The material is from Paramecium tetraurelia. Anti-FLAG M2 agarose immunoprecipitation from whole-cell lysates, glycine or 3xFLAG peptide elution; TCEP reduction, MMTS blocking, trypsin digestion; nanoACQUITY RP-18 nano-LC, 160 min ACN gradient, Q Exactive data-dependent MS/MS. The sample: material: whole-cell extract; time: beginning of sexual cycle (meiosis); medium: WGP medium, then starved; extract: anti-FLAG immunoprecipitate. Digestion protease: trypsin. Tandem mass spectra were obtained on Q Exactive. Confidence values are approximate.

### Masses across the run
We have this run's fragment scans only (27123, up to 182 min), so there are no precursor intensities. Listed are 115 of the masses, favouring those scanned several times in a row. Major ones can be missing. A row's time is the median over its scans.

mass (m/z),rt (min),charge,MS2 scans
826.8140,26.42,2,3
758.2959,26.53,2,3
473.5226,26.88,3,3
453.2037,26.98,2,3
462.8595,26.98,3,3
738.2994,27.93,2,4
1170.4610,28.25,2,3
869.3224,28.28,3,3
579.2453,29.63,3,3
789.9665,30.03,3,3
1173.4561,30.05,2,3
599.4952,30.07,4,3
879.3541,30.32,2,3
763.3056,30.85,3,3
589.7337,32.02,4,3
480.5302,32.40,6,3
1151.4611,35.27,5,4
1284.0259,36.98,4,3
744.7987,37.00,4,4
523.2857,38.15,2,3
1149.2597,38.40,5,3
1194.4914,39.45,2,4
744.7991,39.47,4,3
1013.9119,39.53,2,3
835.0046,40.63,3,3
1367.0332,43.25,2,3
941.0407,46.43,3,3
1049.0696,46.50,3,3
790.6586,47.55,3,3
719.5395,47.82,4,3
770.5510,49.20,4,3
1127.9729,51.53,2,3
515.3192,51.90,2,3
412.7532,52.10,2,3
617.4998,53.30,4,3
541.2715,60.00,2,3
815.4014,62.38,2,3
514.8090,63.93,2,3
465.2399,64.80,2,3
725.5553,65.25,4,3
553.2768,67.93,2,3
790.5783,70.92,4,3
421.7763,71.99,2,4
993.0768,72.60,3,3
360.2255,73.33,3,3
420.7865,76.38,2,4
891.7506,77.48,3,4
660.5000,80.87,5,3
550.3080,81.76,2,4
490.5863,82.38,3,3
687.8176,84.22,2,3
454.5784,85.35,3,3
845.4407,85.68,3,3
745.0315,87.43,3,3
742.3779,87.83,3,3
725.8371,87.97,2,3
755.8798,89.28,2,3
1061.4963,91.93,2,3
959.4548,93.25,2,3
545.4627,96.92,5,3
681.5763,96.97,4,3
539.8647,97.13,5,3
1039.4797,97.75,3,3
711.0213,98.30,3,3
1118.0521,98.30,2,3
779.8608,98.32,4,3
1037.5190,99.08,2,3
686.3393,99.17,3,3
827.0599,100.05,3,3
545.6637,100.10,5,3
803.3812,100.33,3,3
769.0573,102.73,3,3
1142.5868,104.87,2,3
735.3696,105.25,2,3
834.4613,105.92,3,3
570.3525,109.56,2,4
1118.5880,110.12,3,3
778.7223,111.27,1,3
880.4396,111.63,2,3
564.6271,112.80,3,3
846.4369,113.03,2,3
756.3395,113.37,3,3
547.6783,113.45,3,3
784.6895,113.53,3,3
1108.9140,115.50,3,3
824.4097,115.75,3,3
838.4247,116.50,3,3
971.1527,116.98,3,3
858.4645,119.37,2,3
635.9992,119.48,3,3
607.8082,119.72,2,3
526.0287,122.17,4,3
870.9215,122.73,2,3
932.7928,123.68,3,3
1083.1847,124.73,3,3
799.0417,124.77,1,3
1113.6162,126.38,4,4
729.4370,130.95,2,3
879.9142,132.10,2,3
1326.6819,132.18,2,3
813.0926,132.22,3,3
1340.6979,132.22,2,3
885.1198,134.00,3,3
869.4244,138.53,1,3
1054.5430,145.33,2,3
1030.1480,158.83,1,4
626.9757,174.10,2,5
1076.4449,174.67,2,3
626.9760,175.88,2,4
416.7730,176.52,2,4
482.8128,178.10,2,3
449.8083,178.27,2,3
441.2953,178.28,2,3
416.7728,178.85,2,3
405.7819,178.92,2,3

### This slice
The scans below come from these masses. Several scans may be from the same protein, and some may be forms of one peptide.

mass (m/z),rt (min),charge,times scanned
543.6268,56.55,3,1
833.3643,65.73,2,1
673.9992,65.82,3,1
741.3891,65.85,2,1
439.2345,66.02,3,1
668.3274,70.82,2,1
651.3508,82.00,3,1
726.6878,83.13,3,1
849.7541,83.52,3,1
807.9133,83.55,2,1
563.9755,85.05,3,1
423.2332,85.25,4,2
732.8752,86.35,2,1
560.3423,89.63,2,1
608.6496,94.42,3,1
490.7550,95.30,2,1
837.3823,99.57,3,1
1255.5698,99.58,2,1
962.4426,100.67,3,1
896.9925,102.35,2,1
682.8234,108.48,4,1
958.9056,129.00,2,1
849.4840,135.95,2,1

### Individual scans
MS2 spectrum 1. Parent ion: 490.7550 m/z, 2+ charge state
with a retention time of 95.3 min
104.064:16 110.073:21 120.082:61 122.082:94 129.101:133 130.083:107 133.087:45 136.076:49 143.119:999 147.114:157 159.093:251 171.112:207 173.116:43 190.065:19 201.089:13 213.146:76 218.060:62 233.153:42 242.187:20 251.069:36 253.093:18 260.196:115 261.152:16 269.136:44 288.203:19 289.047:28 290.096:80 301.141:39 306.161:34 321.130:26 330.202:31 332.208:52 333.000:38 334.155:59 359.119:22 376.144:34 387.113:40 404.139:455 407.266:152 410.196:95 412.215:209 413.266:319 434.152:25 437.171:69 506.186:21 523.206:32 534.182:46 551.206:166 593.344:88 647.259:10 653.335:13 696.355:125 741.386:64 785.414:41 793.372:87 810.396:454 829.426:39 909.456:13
Candidate: AVNCWFIK
Posterior probability: 0.99
Alternatives: none in contention
Fragment matches:
immonium F 120.082
y1-H2O 129.101
a2 143.119
y1 147.114
immonium W 159.093
b2 171.112
internal NC-CO 190.065
internal NC 218.060
y2-H2O 242.187
y2 260.196
internal CW 290.096
internal WF-CO 306.161
internal WF 334.155
internal NCW 404.139
y3 407.266
internal NCWF 551.206
y4 593.344
y5 696.355
y6-NH3 793.372
y6 810.396
y7 909.456

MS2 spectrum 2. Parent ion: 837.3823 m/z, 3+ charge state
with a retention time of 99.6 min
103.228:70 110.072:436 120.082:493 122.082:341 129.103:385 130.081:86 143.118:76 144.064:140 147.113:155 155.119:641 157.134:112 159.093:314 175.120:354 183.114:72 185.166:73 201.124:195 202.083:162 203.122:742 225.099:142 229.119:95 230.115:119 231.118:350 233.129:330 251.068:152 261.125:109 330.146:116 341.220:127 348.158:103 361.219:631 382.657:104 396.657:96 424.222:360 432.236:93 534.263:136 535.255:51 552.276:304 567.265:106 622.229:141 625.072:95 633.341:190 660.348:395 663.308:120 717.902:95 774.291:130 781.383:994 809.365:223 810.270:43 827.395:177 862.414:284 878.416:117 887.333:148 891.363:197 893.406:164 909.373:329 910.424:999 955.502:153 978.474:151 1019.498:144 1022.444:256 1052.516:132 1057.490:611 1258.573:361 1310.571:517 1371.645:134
Candidate: VMPYSNGCSTVLSNFETQQNYK
Posterior probability: 0.90
Alternatives: none in contention
Fragment matches:
immonium F 120.082
y1-H2O 129.103
y1 147.113
a2 203.122
b2 231.118
internal PYS-H2O 330.146
internal PYS 348.158
y3 424.222
y4-H2O 534.263
y4-NH3 535.255
y4 552.276
internal PYSNGC 622.229
y5-NH3 663.308
y6 781.383
y7-NH3 893.406
y7 910.424
y8 1057.490
y10 1258.573
y11 1371.645

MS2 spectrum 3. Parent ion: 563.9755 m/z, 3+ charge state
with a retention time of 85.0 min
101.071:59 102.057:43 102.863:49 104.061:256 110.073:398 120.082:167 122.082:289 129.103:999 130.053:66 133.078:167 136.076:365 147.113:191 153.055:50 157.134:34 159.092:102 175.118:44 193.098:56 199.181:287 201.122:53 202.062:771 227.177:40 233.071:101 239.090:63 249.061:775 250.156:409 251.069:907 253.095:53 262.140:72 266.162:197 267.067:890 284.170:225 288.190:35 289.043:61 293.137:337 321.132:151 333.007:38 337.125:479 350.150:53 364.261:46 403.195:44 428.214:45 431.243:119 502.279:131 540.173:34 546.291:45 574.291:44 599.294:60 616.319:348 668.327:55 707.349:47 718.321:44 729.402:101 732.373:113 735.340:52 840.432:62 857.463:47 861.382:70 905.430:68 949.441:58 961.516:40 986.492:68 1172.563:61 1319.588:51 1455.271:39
Candidate: ILKYWEQINAFHK
Posterior probability: 0.99
Alternatives: none in contention
Fragment matches:
immonium Q 101.071
immonium E 102.057
immonium H 110.073
immonium F 120.082
y1-H2O 129.103
immonium Y 136.076
y1 147.113
immonium W 159.092
a2 199.181
b2 227.177
y2-H2O 266.162
y2 284.170
y3 431.243
y4 502.279
y5-NH3 599.294
y5 616.319
y10++ 668.327
y6 729.402
y11++ 732.373
y7-NH3 840.432
y7 857.463
b7 961.516
y8 986.492
y9 1172.563

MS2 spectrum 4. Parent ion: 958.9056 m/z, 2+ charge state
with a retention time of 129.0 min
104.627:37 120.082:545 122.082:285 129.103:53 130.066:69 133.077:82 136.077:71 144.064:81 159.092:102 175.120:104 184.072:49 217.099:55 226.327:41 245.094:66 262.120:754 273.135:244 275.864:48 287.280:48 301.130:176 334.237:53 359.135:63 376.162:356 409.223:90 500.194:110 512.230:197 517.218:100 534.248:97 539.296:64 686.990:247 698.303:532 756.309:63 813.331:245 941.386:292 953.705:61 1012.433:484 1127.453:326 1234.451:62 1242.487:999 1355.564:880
Candidate: FNNWLDDAQDWCFSR
Posterior probability: 0.99
Alternatives: none in contention
Fragment matches:
immonium F 120.082
immonium W 159.092
y1 175.120
b2-NH3 245.094
b2 262.120
internal NW-CO 273.135
internal NW 301.130
b3-NH3 359.135
b3 376.162
y3 409.223
y4 512.230
y5 698.303
y6 813.331
y7 941.386
y8 1012.433
y9 1127.453
y10 1242.487
y11 1355.564

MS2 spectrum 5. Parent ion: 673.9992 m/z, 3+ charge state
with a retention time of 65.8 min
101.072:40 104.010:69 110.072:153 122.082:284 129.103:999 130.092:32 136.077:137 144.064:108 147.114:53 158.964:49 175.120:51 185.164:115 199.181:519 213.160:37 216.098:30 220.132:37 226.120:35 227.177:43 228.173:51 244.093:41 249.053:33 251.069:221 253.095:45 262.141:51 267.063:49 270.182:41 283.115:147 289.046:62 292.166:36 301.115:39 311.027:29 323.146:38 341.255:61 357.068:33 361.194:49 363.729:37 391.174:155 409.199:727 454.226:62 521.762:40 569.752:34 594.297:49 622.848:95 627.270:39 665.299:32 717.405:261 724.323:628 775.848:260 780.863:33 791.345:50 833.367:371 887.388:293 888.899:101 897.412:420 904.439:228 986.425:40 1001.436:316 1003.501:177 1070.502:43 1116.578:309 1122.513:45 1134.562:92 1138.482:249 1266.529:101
Candidate: LIKDGQVQHNYPYCWR
Posterior probability: 0.99
Alternatives: none in contention
Fragment matches:
immonium Q 101.072
immonium H 110.072
immonium Y 136.077
y1 175.120
a2 199.181
b2 227.177
internal DGQ 301.115
y2 361.194
y8++ 569.752
y4 627.270
y5 724.323
y12++ 775.848
y13++ 833.367
y6 887.388
y14-NH3++ 888.899
y14++ 897.412
y7 1001.436
b10-NH3 1116.578
y8 1138.482
y9 1266.529

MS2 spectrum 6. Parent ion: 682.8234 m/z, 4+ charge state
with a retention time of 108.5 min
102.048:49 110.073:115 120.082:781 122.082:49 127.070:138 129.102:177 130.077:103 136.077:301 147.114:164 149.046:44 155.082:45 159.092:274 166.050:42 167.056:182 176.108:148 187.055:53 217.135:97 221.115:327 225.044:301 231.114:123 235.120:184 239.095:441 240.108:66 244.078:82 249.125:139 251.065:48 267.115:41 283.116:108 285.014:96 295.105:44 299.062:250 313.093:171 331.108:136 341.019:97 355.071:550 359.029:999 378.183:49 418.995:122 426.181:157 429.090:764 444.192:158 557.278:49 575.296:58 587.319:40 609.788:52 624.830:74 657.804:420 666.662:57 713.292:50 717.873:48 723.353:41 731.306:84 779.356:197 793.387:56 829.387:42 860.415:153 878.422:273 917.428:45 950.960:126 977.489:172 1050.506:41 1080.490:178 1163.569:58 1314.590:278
Candidate: FTFYDGPPFATGLPHYGHMCAGTIK
Posterior probability: 0.90
Alternatives: none in contention
Fragment matches:
immonium H 110.073
immonium F 120.082
y1-H2O 129.102
immonium Y 136.077
y1 147.114
b2-H2O 231.114
b2 249.125
b3-H2O 378.183
y6-NH3 575.296
internal PFATGL 587.319
y12++ 657.804
y19+++ 666.662
b6-H2O 713.292
y7 723.353
b6 731.306
y15++ 793.387
y8 860.415
y9 917.428
y18++ 950.960
y10 1080.490
y12 1314.590

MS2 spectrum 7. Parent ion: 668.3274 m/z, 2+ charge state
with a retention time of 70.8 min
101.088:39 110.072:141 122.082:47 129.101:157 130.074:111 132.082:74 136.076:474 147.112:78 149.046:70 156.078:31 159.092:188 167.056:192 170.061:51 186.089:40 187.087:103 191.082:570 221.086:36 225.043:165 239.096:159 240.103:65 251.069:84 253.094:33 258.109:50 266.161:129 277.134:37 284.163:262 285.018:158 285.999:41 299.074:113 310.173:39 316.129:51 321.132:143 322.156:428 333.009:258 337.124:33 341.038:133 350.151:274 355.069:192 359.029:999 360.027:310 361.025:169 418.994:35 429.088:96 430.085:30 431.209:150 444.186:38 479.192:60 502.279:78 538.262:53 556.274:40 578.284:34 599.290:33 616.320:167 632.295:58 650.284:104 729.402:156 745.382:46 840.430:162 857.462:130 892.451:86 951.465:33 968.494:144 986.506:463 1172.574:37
Relative to scan 3, the neutral mass is about 354.26 Da lighter. Recurring here: that scan's y1, y4, y5, y6, y7, y8 and y9.
Candidate: YWEQINAFHK
Posterior probability: 0.99
Alternatives: none in contention
Fragment matches:
immonium H 110.072
y1-H2O 129.101
immonium Y 136.076
y1 147.112
immonium W 159.092
y2-H2O 266.161
a2 322.156
b2 350.151
internal WEQ 444.186
b3 479.192
y4 502.279
y9-NH3++ 578.284
y5-NH3 599.290
y5 616.320
y6 729.402
y7-NH3 840.430
y7 857.462
y8-H2O 968.494
y8 986.506
y9 1172.574

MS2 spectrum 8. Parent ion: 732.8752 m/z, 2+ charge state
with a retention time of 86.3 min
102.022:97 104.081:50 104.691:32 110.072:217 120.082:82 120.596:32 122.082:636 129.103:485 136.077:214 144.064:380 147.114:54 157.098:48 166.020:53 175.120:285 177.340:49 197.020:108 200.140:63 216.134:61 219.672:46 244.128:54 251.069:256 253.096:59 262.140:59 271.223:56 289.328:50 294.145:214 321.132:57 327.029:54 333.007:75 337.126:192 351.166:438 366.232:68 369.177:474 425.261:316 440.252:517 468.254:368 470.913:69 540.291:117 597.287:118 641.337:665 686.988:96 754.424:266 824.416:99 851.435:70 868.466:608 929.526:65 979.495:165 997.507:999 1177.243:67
Candidate: [Gln->pyro-Glu]-QLSGVENITDLHR
Posterior probability: 0.99
Alternatives: none in contention
Fragment matches:
immonium H 110.072
internal GV-CO 129.103
internal GV 157.098
y1 175.120
internal SGV 244.128
b3-H2O 294.145
b4-H2O 351.166
b4 369.177
y3 425.261
a5 440.252
b5 468.254
y4 540.291
b6 597.287
y5 641.337
y6 754.424
b8 824.416
y7-NH3 851.435
y7 868.466
y8-H2O 979.495
y8 997.507

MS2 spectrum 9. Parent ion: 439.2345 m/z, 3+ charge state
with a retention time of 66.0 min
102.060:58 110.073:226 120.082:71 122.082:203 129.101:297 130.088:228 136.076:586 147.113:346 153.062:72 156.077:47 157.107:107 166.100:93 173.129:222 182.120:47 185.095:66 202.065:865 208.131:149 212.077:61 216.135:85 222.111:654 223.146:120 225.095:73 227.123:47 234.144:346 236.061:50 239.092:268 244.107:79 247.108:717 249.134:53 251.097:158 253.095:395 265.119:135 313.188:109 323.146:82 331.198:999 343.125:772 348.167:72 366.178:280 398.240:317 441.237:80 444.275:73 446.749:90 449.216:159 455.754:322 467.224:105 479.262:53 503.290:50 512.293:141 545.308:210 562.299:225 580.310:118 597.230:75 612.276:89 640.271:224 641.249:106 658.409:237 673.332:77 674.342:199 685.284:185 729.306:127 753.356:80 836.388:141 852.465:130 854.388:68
Candidate: EYIDHITIPSK
Posterior probability: 0.99
Alternatives: none in contention
Fragment matches:
immonium H 110.073
y1-H2O 129.101
y1-NH3 130.088
immonium Y 136.076
y1 147.113
y3++ 166.100
y2-H2O 216.135
y2 234.144
a2 265.119
y3-H2O 313.188
y3 331.198
internal IDH 366.178
y7++ 398.240
y4 444.275
y8-H2O++ 446.749
y8++ 455.754
internal DHIT 467.224
internal IDHI 479.262
y9-H2O++ 503.290
y9++ 512.293
b5-H2O 640.271
y6 658.409
b6-H2O 753.356
b7-H2O 854.388

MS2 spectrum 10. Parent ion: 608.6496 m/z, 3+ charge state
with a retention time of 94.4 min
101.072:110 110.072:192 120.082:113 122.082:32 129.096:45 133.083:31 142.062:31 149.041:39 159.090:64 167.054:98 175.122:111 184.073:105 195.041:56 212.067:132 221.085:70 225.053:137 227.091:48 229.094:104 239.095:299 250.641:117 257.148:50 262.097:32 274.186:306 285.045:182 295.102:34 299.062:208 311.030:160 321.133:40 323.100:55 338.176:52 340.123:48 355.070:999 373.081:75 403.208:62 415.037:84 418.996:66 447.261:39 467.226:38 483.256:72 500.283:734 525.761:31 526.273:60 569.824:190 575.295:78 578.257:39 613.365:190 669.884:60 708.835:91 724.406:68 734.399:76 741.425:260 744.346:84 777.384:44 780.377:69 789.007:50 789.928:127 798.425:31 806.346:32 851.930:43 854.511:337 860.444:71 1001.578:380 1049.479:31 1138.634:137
Candidate: NNQESIHFLQIPEVR
Posterior probability: 0.99
Alternatives: none in contention
Fragment matches:
immonium Q 101.072
immonium H 110.072
immonium F 120.082
y1 175.122
b2-NH3 212.067
b2 229.094
y4++ 250.641
y2 274.186
b3-NH3 340.123
internal ESIH 467.226
y4-NH3 483.256
y4 500.283
internal HFLQ 526.273
y9++ 569.824
y5 613.365
y11++ 669.884
y6-NH3 724.406
y12++ 734.399
y6 741.425
y13-NH3++ 789.928
y13++ 798.425
b7-NH3 806.346
y7 854.511
y8 1001.578
y9 1138.634

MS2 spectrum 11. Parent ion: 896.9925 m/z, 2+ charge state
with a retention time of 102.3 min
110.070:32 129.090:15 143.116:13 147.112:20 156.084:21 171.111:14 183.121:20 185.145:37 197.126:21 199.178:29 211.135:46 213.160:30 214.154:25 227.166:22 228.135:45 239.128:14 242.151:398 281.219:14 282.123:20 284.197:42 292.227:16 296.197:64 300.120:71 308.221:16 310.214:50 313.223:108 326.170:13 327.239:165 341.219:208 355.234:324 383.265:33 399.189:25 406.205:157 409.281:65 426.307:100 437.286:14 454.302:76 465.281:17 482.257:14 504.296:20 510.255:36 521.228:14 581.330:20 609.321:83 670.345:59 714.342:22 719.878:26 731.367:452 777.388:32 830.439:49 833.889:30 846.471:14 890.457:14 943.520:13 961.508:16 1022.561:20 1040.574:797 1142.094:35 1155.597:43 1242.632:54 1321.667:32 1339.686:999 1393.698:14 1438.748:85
Candidate: AGIIVPSDPLVPIDSSGR
Posterior probability: 0.99
Alternatives: none in contention
Fragment matches:
internal GI-CO 143.116
internal GI 171.111
internal VP 197.126
internal IV 213.160
a3 214.154
b3 242.151
internal GII 284.197
internal PSD 300.120
internal IVP 310.214
internal DPL 326.170
a4 327.239
b4 355.234
internal GIIV 383.265
internal VPSD 399.189
y4 406.205
a5 426.307
b5 454.302
internal PSDPL 510.255
y5 521.228
internal PSDPLV 609.321
y13++ 670.345
y7-NH3 714.342
y14++ 719.878
y7 731.367
y8 830.439
y9 943.520
y10-H2O 1022.561
y10 1040.574
y11 1155.597
y12 1242.632
y13-H2O 1321.667
y13 1339.686
y14 1438.748

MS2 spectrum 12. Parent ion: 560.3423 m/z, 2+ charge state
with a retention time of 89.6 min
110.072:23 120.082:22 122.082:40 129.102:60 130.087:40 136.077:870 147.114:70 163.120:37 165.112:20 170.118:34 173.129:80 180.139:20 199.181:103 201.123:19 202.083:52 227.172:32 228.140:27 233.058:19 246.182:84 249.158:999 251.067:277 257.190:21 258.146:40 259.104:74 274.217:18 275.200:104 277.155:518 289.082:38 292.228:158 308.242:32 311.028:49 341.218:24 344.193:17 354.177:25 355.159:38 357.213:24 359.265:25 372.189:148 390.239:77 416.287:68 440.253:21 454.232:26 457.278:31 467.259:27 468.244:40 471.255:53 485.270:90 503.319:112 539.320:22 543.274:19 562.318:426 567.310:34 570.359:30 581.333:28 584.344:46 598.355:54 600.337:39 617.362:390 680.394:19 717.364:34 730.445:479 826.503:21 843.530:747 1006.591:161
Candidate: LYLINSGLVK
Posterior probability: 0.99
Alternatives: none in contention
Fragment matches:
y1-H2O 129.102
y1-NH3 130.087
immonium Y 136.077
y1 147.114
internal NS 202.083
y2 246.182
a2 249.158
internal SGL 258.146
internal NSG 259.104
b2 277.155
internal LIN 341.218
y7-NH3++ 357.213
y3 359.265
internal INSG 372.189
b3 390.239
y4 416.287
b4 503.319
b5-NH3 600.337
b5 617.362
y7 730.445
y8-NH3 826.503
y8 843.530
y9 1006.591

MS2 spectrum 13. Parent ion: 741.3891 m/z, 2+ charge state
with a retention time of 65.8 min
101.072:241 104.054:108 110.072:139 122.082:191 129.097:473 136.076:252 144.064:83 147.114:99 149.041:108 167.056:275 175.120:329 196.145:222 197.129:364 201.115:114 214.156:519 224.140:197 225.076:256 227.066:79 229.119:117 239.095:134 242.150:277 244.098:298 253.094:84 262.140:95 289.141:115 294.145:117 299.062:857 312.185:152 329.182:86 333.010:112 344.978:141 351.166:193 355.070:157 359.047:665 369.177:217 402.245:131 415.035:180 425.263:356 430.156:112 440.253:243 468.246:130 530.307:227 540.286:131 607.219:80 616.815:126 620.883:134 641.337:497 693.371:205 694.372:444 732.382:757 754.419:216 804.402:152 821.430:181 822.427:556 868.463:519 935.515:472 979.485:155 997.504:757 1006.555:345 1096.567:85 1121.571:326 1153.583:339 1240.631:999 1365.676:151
Against scan 8, the neutral mass is about 17.03 Da heavier. Shared peaks include scan 8's y1, y3, y4, y5, y6, y7 and y8.
Candidate: QLSGVENITDLHR
Posterior probability: 0.99
Alternatives: none in contention
Fragment matches:
a1 101.072
immonium H 110.072
y1 175.120
a2 214.156
b2-H2O 224.140
internal VE 229.119
b2 242.150
b3 329.182
b4-NH3 369.177
y3 425.263
b5-NH3 468.246
y4 540.286
y5 641.337
parent-H2O++ 732.382
y6 754.419
y7 868.463
y8-H2O 979.485
y8 997.504
y9 1096.567
y10 1153.583
y11 1240.631

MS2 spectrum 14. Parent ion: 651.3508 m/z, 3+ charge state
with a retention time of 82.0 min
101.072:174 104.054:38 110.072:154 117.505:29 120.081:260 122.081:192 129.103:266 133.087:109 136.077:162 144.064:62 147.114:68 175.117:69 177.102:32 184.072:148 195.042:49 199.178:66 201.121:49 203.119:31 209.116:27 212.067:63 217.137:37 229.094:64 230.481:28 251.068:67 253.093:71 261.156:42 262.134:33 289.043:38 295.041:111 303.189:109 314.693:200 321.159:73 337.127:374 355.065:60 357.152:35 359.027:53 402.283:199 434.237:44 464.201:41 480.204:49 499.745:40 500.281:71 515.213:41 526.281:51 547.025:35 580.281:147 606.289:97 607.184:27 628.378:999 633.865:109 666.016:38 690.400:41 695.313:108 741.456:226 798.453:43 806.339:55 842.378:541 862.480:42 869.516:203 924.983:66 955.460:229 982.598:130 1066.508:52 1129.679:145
Compared with scan 10, this peptide measures about 128.10 Da heavier. Shared peaks include that scan's b2. Moved by the same mass, divided by the ion's charge: that scan's y2 to 402.283 (y3 here), y4 to 628.378 (y5 here), y4++ to 314.693 (y5++ here), y5 to 741.456 (y6 here), y6 to 869.516 (y7 here).
Candidate: NNQESIHFLQIPEVRK
Posterior probability: 0.99
Alternatives: none in contention
Fragment matches:
immonium Q 101.072
immonium H 110.072
immonium F 120.081
y1-H2O 129.103
y1 147.114
b2-NH3 212.067
b2 229.094
y5++ 314.693
b3 357.152
y3 402.283
internal HFLQ 526.281
b10++ 606.289
y5 628.378
y10++ 633.865
y11++ 690.400
y6 741.456
y13++ 798.453
b7-NH3 806.339
y14++ 862.480
y7 869.516
y8 982.598
b9-NH3 1066.508
y9 1129.679

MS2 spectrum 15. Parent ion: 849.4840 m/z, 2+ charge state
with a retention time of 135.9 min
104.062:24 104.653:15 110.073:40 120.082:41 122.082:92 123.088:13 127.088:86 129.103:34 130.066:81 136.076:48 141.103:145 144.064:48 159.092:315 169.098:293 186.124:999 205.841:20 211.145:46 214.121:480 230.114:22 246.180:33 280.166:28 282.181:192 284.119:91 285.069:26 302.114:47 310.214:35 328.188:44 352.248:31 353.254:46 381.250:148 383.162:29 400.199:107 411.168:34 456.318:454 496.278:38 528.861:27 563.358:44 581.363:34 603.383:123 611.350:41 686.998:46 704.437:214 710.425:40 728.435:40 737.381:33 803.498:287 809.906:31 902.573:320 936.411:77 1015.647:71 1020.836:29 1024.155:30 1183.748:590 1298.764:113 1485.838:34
Candidate: NVWDPAIVVTFPLVK
Posterior probability: 0.99
Alternatives: none in contention
Fragment matches:
immonium F 120.082
y1-H2O 129.103
internal PA-CO 141.103
immonium W 159.092
internal PA 169.098
a2 186.124
internal PL 211.145
b2 214.121
y2 246.180
internal PAI 282.181
internal WD 302.114
internal PLV 310.214
internal PAIV 381.250
b3 400.199
y4 456.318
internal PAIVVT 581.363
y5 603.383
y6 704.437
y7 803.498
y8 902.573
y9 1015.647
y11 1183.748
y12 1298.764

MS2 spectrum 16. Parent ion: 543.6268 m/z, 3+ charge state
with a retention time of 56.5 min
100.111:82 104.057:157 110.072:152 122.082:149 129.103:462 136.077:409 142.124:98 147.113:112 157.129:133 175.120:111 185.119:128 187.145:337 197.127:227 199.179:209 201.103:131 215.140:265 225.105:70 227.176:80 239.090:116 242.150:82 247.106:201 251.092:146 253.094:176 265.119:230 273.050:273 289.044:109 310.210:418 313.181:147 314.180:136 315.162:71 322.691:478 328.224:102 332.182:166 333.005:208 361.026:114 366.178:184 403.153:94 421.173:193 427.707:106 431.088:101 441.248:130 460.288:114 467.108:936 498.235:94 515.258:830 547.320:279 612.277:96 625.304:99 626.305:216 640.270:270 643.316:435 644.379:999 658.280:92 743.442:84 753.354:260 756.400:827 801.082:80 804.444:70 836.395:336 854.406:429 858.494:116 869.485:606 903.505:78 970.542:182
Against scan 9, the neutral mass is about 313.18 Da heavier. Recurring here: scan 9's y1. Moved by the same mass, divided by the ion's charge: that scan's y2 to 547.320 (y5 here), y3 to 644.379 (y6 here), y3++ to 322.691 (y6++ here).
Candidate: EYIDHITIPSKQGK
Posterior probability: 0.90
Alternatives: none in contention
Fragment matches:
immonium H 110.072
y1-H2O 129.103
immonium Y 136.077
y1 147.113
a2 265.119
internal ITI-H2O 310.210
y6-NH3++ 314.180
y3-NH3 315.162
y6++ 322.691
internal ITI 328.224
internal IDH 366.178
b7-H2O++ 427.707
internal PSKQ 441.248
y4 460.288
y5 547.320
b5-H2O 640.270
y6 644.379
b5 658.280
b6-H2O 753.354
b7-H2O 854.406
y8 858.494

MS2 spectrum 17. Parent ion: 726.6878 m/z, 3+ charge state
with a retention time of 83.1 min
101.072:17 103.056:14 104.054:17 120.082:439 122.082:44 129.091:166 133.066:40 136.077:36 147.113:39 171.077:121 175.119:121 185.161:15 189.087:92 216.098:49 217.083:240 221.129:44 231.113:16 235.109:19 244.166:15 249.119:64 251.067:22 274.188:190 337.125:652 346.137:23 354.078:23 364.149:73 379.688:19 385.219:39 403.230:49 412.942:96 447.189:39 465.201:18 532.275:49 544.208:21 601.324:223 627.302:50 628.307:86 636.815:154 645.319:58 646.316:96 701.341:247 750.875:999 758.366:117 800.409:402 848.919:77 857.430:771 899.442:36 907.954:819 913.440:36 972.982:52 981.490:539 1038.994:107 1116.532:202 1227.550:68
Candidate: TDFTNVVERPNFPEEEVR
Posterior probability: 0.99
Alternatives: none in contention
Fragment matches:
immonium F 120.082
y1 175.119
a2 189.087
internal TN 216.098
b2 217.083
y2 274.188
b3-H2O 346.137
b3 364.149
y6++ 379.688
y3-H2O 385.219
y3 403.230
b4-H2O 447.189
b4 465.201
y4 532.275
b11-H2O++ 628.307
y10++ 636.815
y11++ 701.341
y12++ 750.875
y6 758.366
y13++ 800.409
y14-NH3++ 848.919
y14++ 857.430
y15-NH3++ 899.442
y15++ 907.954
y16-NH3++ 972.982
y16++ 981.490
y17++ 1038.994
y9 1116.532

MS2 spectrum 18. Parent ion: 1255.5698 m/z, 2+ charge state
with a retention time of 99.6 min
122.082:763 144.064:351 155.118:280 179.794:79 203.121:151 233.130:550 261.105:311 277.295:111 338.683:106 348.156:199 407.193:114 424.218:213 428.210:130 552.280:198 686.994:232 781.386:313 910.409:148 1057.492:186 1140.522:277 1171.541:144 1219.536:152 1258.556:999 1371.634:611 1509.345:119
The same neutral mass as scan 2, in a different charge state and at about the same time. Recurring here: that scan's y3, y4, y6, y7, y8, y10 and y11.
Candidate: VMPYSNGCSTVLSNFETQQNYK
Posterior probability: 0.90
Alternatives: none in contention
Fragment matches:
a2 203.121
internal PYS 348.156
y3-NH3 407.193
y3 424.218
y4 552.280
y6 781.386
y7 910.409
y8 1057.492
y20++ 1140.522
y9 1171.541
y10 1258.556
y11 1371.634

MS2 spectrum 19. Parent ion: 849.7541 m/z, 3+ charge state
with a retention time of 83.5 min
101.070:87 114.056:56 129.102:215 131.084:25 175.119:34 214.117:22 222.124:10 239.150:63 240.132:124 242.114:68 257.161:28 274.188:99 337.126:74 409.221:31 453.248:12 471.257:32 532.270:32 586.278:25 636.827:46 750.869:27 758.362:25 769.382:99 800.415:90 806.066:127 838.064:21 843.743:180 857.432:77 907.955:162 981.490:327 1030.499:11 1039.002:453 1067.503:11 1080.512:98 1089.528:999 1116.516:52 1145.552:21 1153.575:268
Against scan 17, this peptide measures about 369.20 Da heavier. Shared peaks include scan 17's y6, y10++, y12++, y13++, y14++, y15++, y16++ and y17++. Moved by the same mass: that scan's b2 to 586.278 (b5 here).
Candidate: [Acetyl]-AQKTDFTNVVERPNFPEEEVR
Posterior probability: 0.99
Alternatives: none in contention
Fragment matches:
immonium Q 101.070
b1 114.056
y1 175.119
a2 214.117
b2 242.114
y2-NH3 257.161
y2 274.188
b4-H2O 453.248
b4 471.257
y4 532.270
b5 586.278
y10++ 636.827
y12++ 750.869
y6 758.362
y19+++ 769.382
y13++ 800.415
parent-H2O+++ 843.743
y14++ 857.432
y15++ 907.955
y16++ 981.490
y17++ 1039.002
y18-H2O++ 1080.512
y18++ 1089.528
y19++ 1153.575

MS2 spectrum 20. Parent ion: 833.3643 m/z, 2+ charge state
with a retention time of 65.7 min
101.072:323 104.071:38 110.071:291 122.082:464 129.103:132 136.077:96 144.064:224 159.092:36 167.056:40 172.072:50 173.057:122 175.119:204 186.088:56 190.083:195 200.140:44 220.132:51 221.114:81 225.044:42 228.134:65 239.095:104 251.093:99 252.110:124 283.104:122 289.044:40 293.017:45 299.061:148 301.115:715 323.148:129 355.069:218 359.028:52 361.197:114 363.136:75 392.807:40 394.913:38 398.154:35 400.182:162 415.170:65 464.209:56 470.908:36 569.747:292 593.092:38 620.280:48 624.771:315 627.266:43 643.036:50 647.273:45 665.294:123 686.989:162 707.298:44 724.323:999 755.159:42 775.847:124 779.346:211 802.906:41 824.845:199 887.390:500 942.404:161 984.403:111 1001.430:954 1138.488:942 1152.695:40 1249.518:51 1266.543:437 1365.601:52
Relative to scan 5, this peptide measures about 354.26 Da lighter. Shared peaks include that scan's y4, y5, y6, y7, y8, y8++, y9 and y12++.
Candidate: DGQVQHNYPYCWR
Posterior probability: 0.99
Alternatives: none in contention
Fragment matches:
immonium Q 101.072
immonium H 110.071
immonium Y 136.077
immonium W 159.092
b2 173.057
y1 175.119
internal GQ 186.088
internal QV-CO 200.140
internal QV 228.134
internal HN 252.110
b3-H2O 283.104
b3 301.115
y2 361.197
b4 400.182
internal HNY 415.170
y3 464.209
y8++ 569.747
y4 627.266
b6 665.294
y5-NH3 707.298
y5 724.323
y12++ 775.847
b7 779.346
parent-NH3++ 824.845
y6 887.390
b8 942.404
y7-NH3 984.403
y7 1001.430
y8 1138.488
y9-NH3 1249.518
y9 1266.543
y10 1365.601

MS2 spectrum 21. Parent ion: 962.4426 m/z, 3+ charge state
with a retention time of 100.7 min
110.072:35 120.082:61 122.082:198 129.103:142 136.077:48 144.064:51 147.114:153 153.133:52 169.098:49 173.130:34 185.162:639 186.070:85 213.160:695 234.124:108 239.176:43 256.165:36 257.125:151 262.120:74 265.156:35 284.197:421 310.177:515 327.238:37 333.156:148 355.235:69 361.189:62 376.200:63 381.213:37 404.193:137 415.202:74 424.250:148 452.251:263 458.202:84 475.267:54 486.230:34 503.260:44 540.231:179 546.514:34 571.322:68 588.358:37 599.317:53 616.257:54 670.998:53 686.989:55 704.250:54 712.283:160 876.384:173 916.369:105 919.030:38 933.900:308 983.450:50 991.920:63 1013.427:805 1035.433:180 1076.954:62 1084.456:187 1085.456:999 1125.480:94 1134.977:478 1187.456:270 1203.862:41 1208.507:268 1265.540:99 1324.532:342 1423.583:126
Candidate: VLAANFVTSDDGTGIVHCAPGFGDDDYK at M+1
Posterior probability: 0.98
Alternatives: none in contention
Fragment matches:
immonium H 110.072
immonium F 120.082
y1-H2O 129.103
immonium Y 136.077
y1 147.114
internal AP 169.098
a2 185.162
b2 213.160
internal NF-CO 234.124
internal LAA 256.165
internal AAN 257.125
internal NF 262.120
b3 284.197
y2 310.177
a4 327.238
internal ANF 333.156
b4 355.235
internal NFV 361.189
internal AANF 404.193
b5-NH3 452.251
y4 540.231
b6-NH3 599.317
y6 712.283
y17++ 876.384
y8 916.369
y18++ 933.900
y9 1013.427
y21-NH3++ 1076.954
y10 1084.456
y21++ 1085.456
y22++ 1134.977
y11 1187.456
y23++ 1208.507
y24++ 1265.540
y12 1324.532
y13 1423.583

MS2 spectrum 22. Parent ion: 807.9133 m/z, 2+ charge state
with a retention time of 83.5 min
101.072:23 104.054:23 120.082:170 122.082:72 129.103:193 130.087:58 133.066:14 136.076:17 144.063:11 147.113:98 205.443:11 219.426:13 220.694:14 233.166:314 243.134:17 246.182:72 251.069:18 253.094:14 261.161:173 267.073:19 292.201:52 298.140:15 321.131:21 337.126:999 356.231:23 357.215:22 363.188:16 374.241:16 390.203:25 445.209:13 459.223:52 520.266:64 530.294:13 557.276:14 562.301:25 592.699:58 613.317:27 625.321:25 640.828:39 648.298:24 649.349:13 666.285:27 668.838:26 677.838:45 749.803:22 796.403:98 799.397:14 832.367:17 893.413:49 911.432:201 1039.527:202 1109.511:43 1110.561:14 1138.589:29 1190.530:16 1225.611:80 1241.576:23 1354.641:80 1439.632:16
Candidate: FLESVKDFSGMQVK
Posterior probability: 0.99
Alternatives: none in contention
Fragment matches:
immonium Q 101.072
immonium M 104.054
immonium F 120.082
y1-H2O 129.103
y1-NH3 130.087
y1 147.113
a2 233.166
internal LE 243.134
y2 246.182
b2 261.161
y3-H2O 356.231
y3-NH3 357.215
y3 374.241
b3 390.203
b4-H2O 459.223
y9++ 520.266
y5 562.301
y11++ 613.317
y12-H2O++ 668.838
y12++ 677.838
y7 796.403
parent-NH3++ 799.397
y8-H2O 893.413
y8 911.432
y9 1039.527
b10 1110.561
y10 1138.589
y11 1225.611
b11 1241.576

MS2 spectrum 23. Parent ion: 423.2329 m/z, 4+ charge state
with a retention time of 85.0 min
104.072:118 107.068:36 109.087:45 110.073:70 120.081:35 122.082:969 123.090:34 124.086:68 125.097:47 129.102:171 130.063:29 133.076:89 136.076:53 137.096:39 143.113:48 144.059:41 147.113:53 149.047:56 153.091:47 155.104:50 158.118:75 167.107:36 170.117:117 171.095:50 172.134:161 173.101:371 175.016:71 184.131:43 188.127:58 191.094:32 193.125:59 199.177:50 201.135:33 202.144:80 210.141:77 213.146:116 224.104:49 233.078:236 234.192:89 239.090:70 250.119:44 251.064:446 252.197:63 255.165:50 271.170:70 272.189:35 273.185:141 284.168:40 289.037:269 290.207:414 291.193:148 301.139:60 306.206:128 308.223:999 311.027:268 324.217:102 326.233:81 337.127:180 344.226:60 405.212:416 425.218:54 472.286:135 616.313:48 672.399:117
The same neutral mass as scan 3, in a different charge state and at about the same time. Shared peaks include scan 3's y1, y2 and y5.
Candidate: ILKYWEQINAFHK
Posterior probability: 0.90
Alternatives: none in contention
Fragment matches:
immonium H 110.073
immonium F 120.081
y1-H2O 129.102
immonium Y 136.076
y1 147.113
a2 199.177
y2 284.168
y5 616.313

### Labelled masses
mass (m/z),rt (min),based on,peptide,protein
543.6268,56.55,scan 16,EYIDHITIPSKQGK,isoleucine--tRNA ligase (A0D2Y8)
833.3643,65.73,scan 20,DGQVQHNYPYCWR,isoleucine--tRNA ligase (A0D2Y8)
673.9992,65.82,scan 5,LIKDGQVQHNYPYCWR,isoleucine--tRNA ligase (A0D2Y8)
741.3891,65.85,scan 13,QLSGVENITDLHR,isoleucine--tRNA ligase (A0D2Y8)
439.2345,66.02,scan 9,EYIDHITIPSK,isoleucine--tRNA ligase (A0D2Y8)
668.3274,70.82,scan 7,YWEQINAFHK,isoleucine--tRNA ligase (A0D2Y8)
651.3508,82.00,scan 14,NNQESIHFLQIPEVRK,a variant or close relative of isoleucine--tRNA ligase (A0D2Y8)
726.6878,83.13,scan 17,TDFTNVVERPNFPEEEVR,isoleucine--tRNA ligase (A0D2Y8)
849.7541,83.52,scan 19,[Acetyl]-AQKTDFTNVVERPNFPEEEVR,isoleucine--tRNA ligase (A0D2Y8)
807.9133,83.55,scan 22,FLESVKDFSGMQVK,isoleucine--tRNA ligase (A0D2Y8)
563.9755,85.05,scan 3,ILKYWEQINAFHK,isoleucine--tRNA ligase (A0D2Y8)
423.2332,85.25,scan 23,ILKYWEQINAFHK,isoleucine--tRNA ligase (A0D2Y8)
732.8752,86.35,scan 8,[Gln->pyro-Glu]-QLSGVENITDLHR,isoleucine--tRNA ligase (A0D2Y8)
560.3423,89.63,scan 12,LYLINSGLVK,isoleucine--tRNA ligase (A0D2Y8)
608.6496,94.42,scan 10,NNQESIHFLQIPEVR,a variant or close relative of isoleucine--tRNA ligase (A0D2Y8)
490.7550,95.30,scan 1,AVNCWFIK,isoleucine--tRNA ligase (A0D2Y8)
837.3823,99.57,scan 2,VMPYSNGCSTVLSNFETQQNYK,isoleucine--tRNA ligase (A0D2Y8)
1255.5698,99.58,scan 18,VMPYSNGCSTVLSNFETQQNYK,isoleucine--tRNA ligase (A0D2Y8)
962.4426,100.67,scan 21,VLAANFVTSDDGTGIVHCAPGFGDDDYK at M+1,isoleucine--tRNA ligase (A0D2Y8)
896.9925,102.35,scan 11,AGIIVPSDPLVPIDSSGR,isoleucine--tRNA ligase (A0D2Y8)
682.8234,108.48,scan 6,FTFYDGPPFATGLPHYGHMCAGTIK,isoleucine--tRNA ligase (A0D2Y8)
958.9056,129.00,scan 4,FNNWLDDAQDWCFSR,isoleucine--tRNA ligase (A0D2Y8)
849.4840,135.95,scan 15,NVWDPAIVVTFPLVK,isoleucine--tRNA ligase (A0D2Y8)

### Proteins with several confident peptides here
- Scans 1, 2, 3, 4, 5, 6, 7, 8, 9, 10, 11, 12, 13, 14, 15, 16, 17, 18, 19, 20, 21, 22 and 23: 20 peptides of isoleucine--tRNA ligase (GSPATT00012890001, A0D2Y8) or of its close relatives.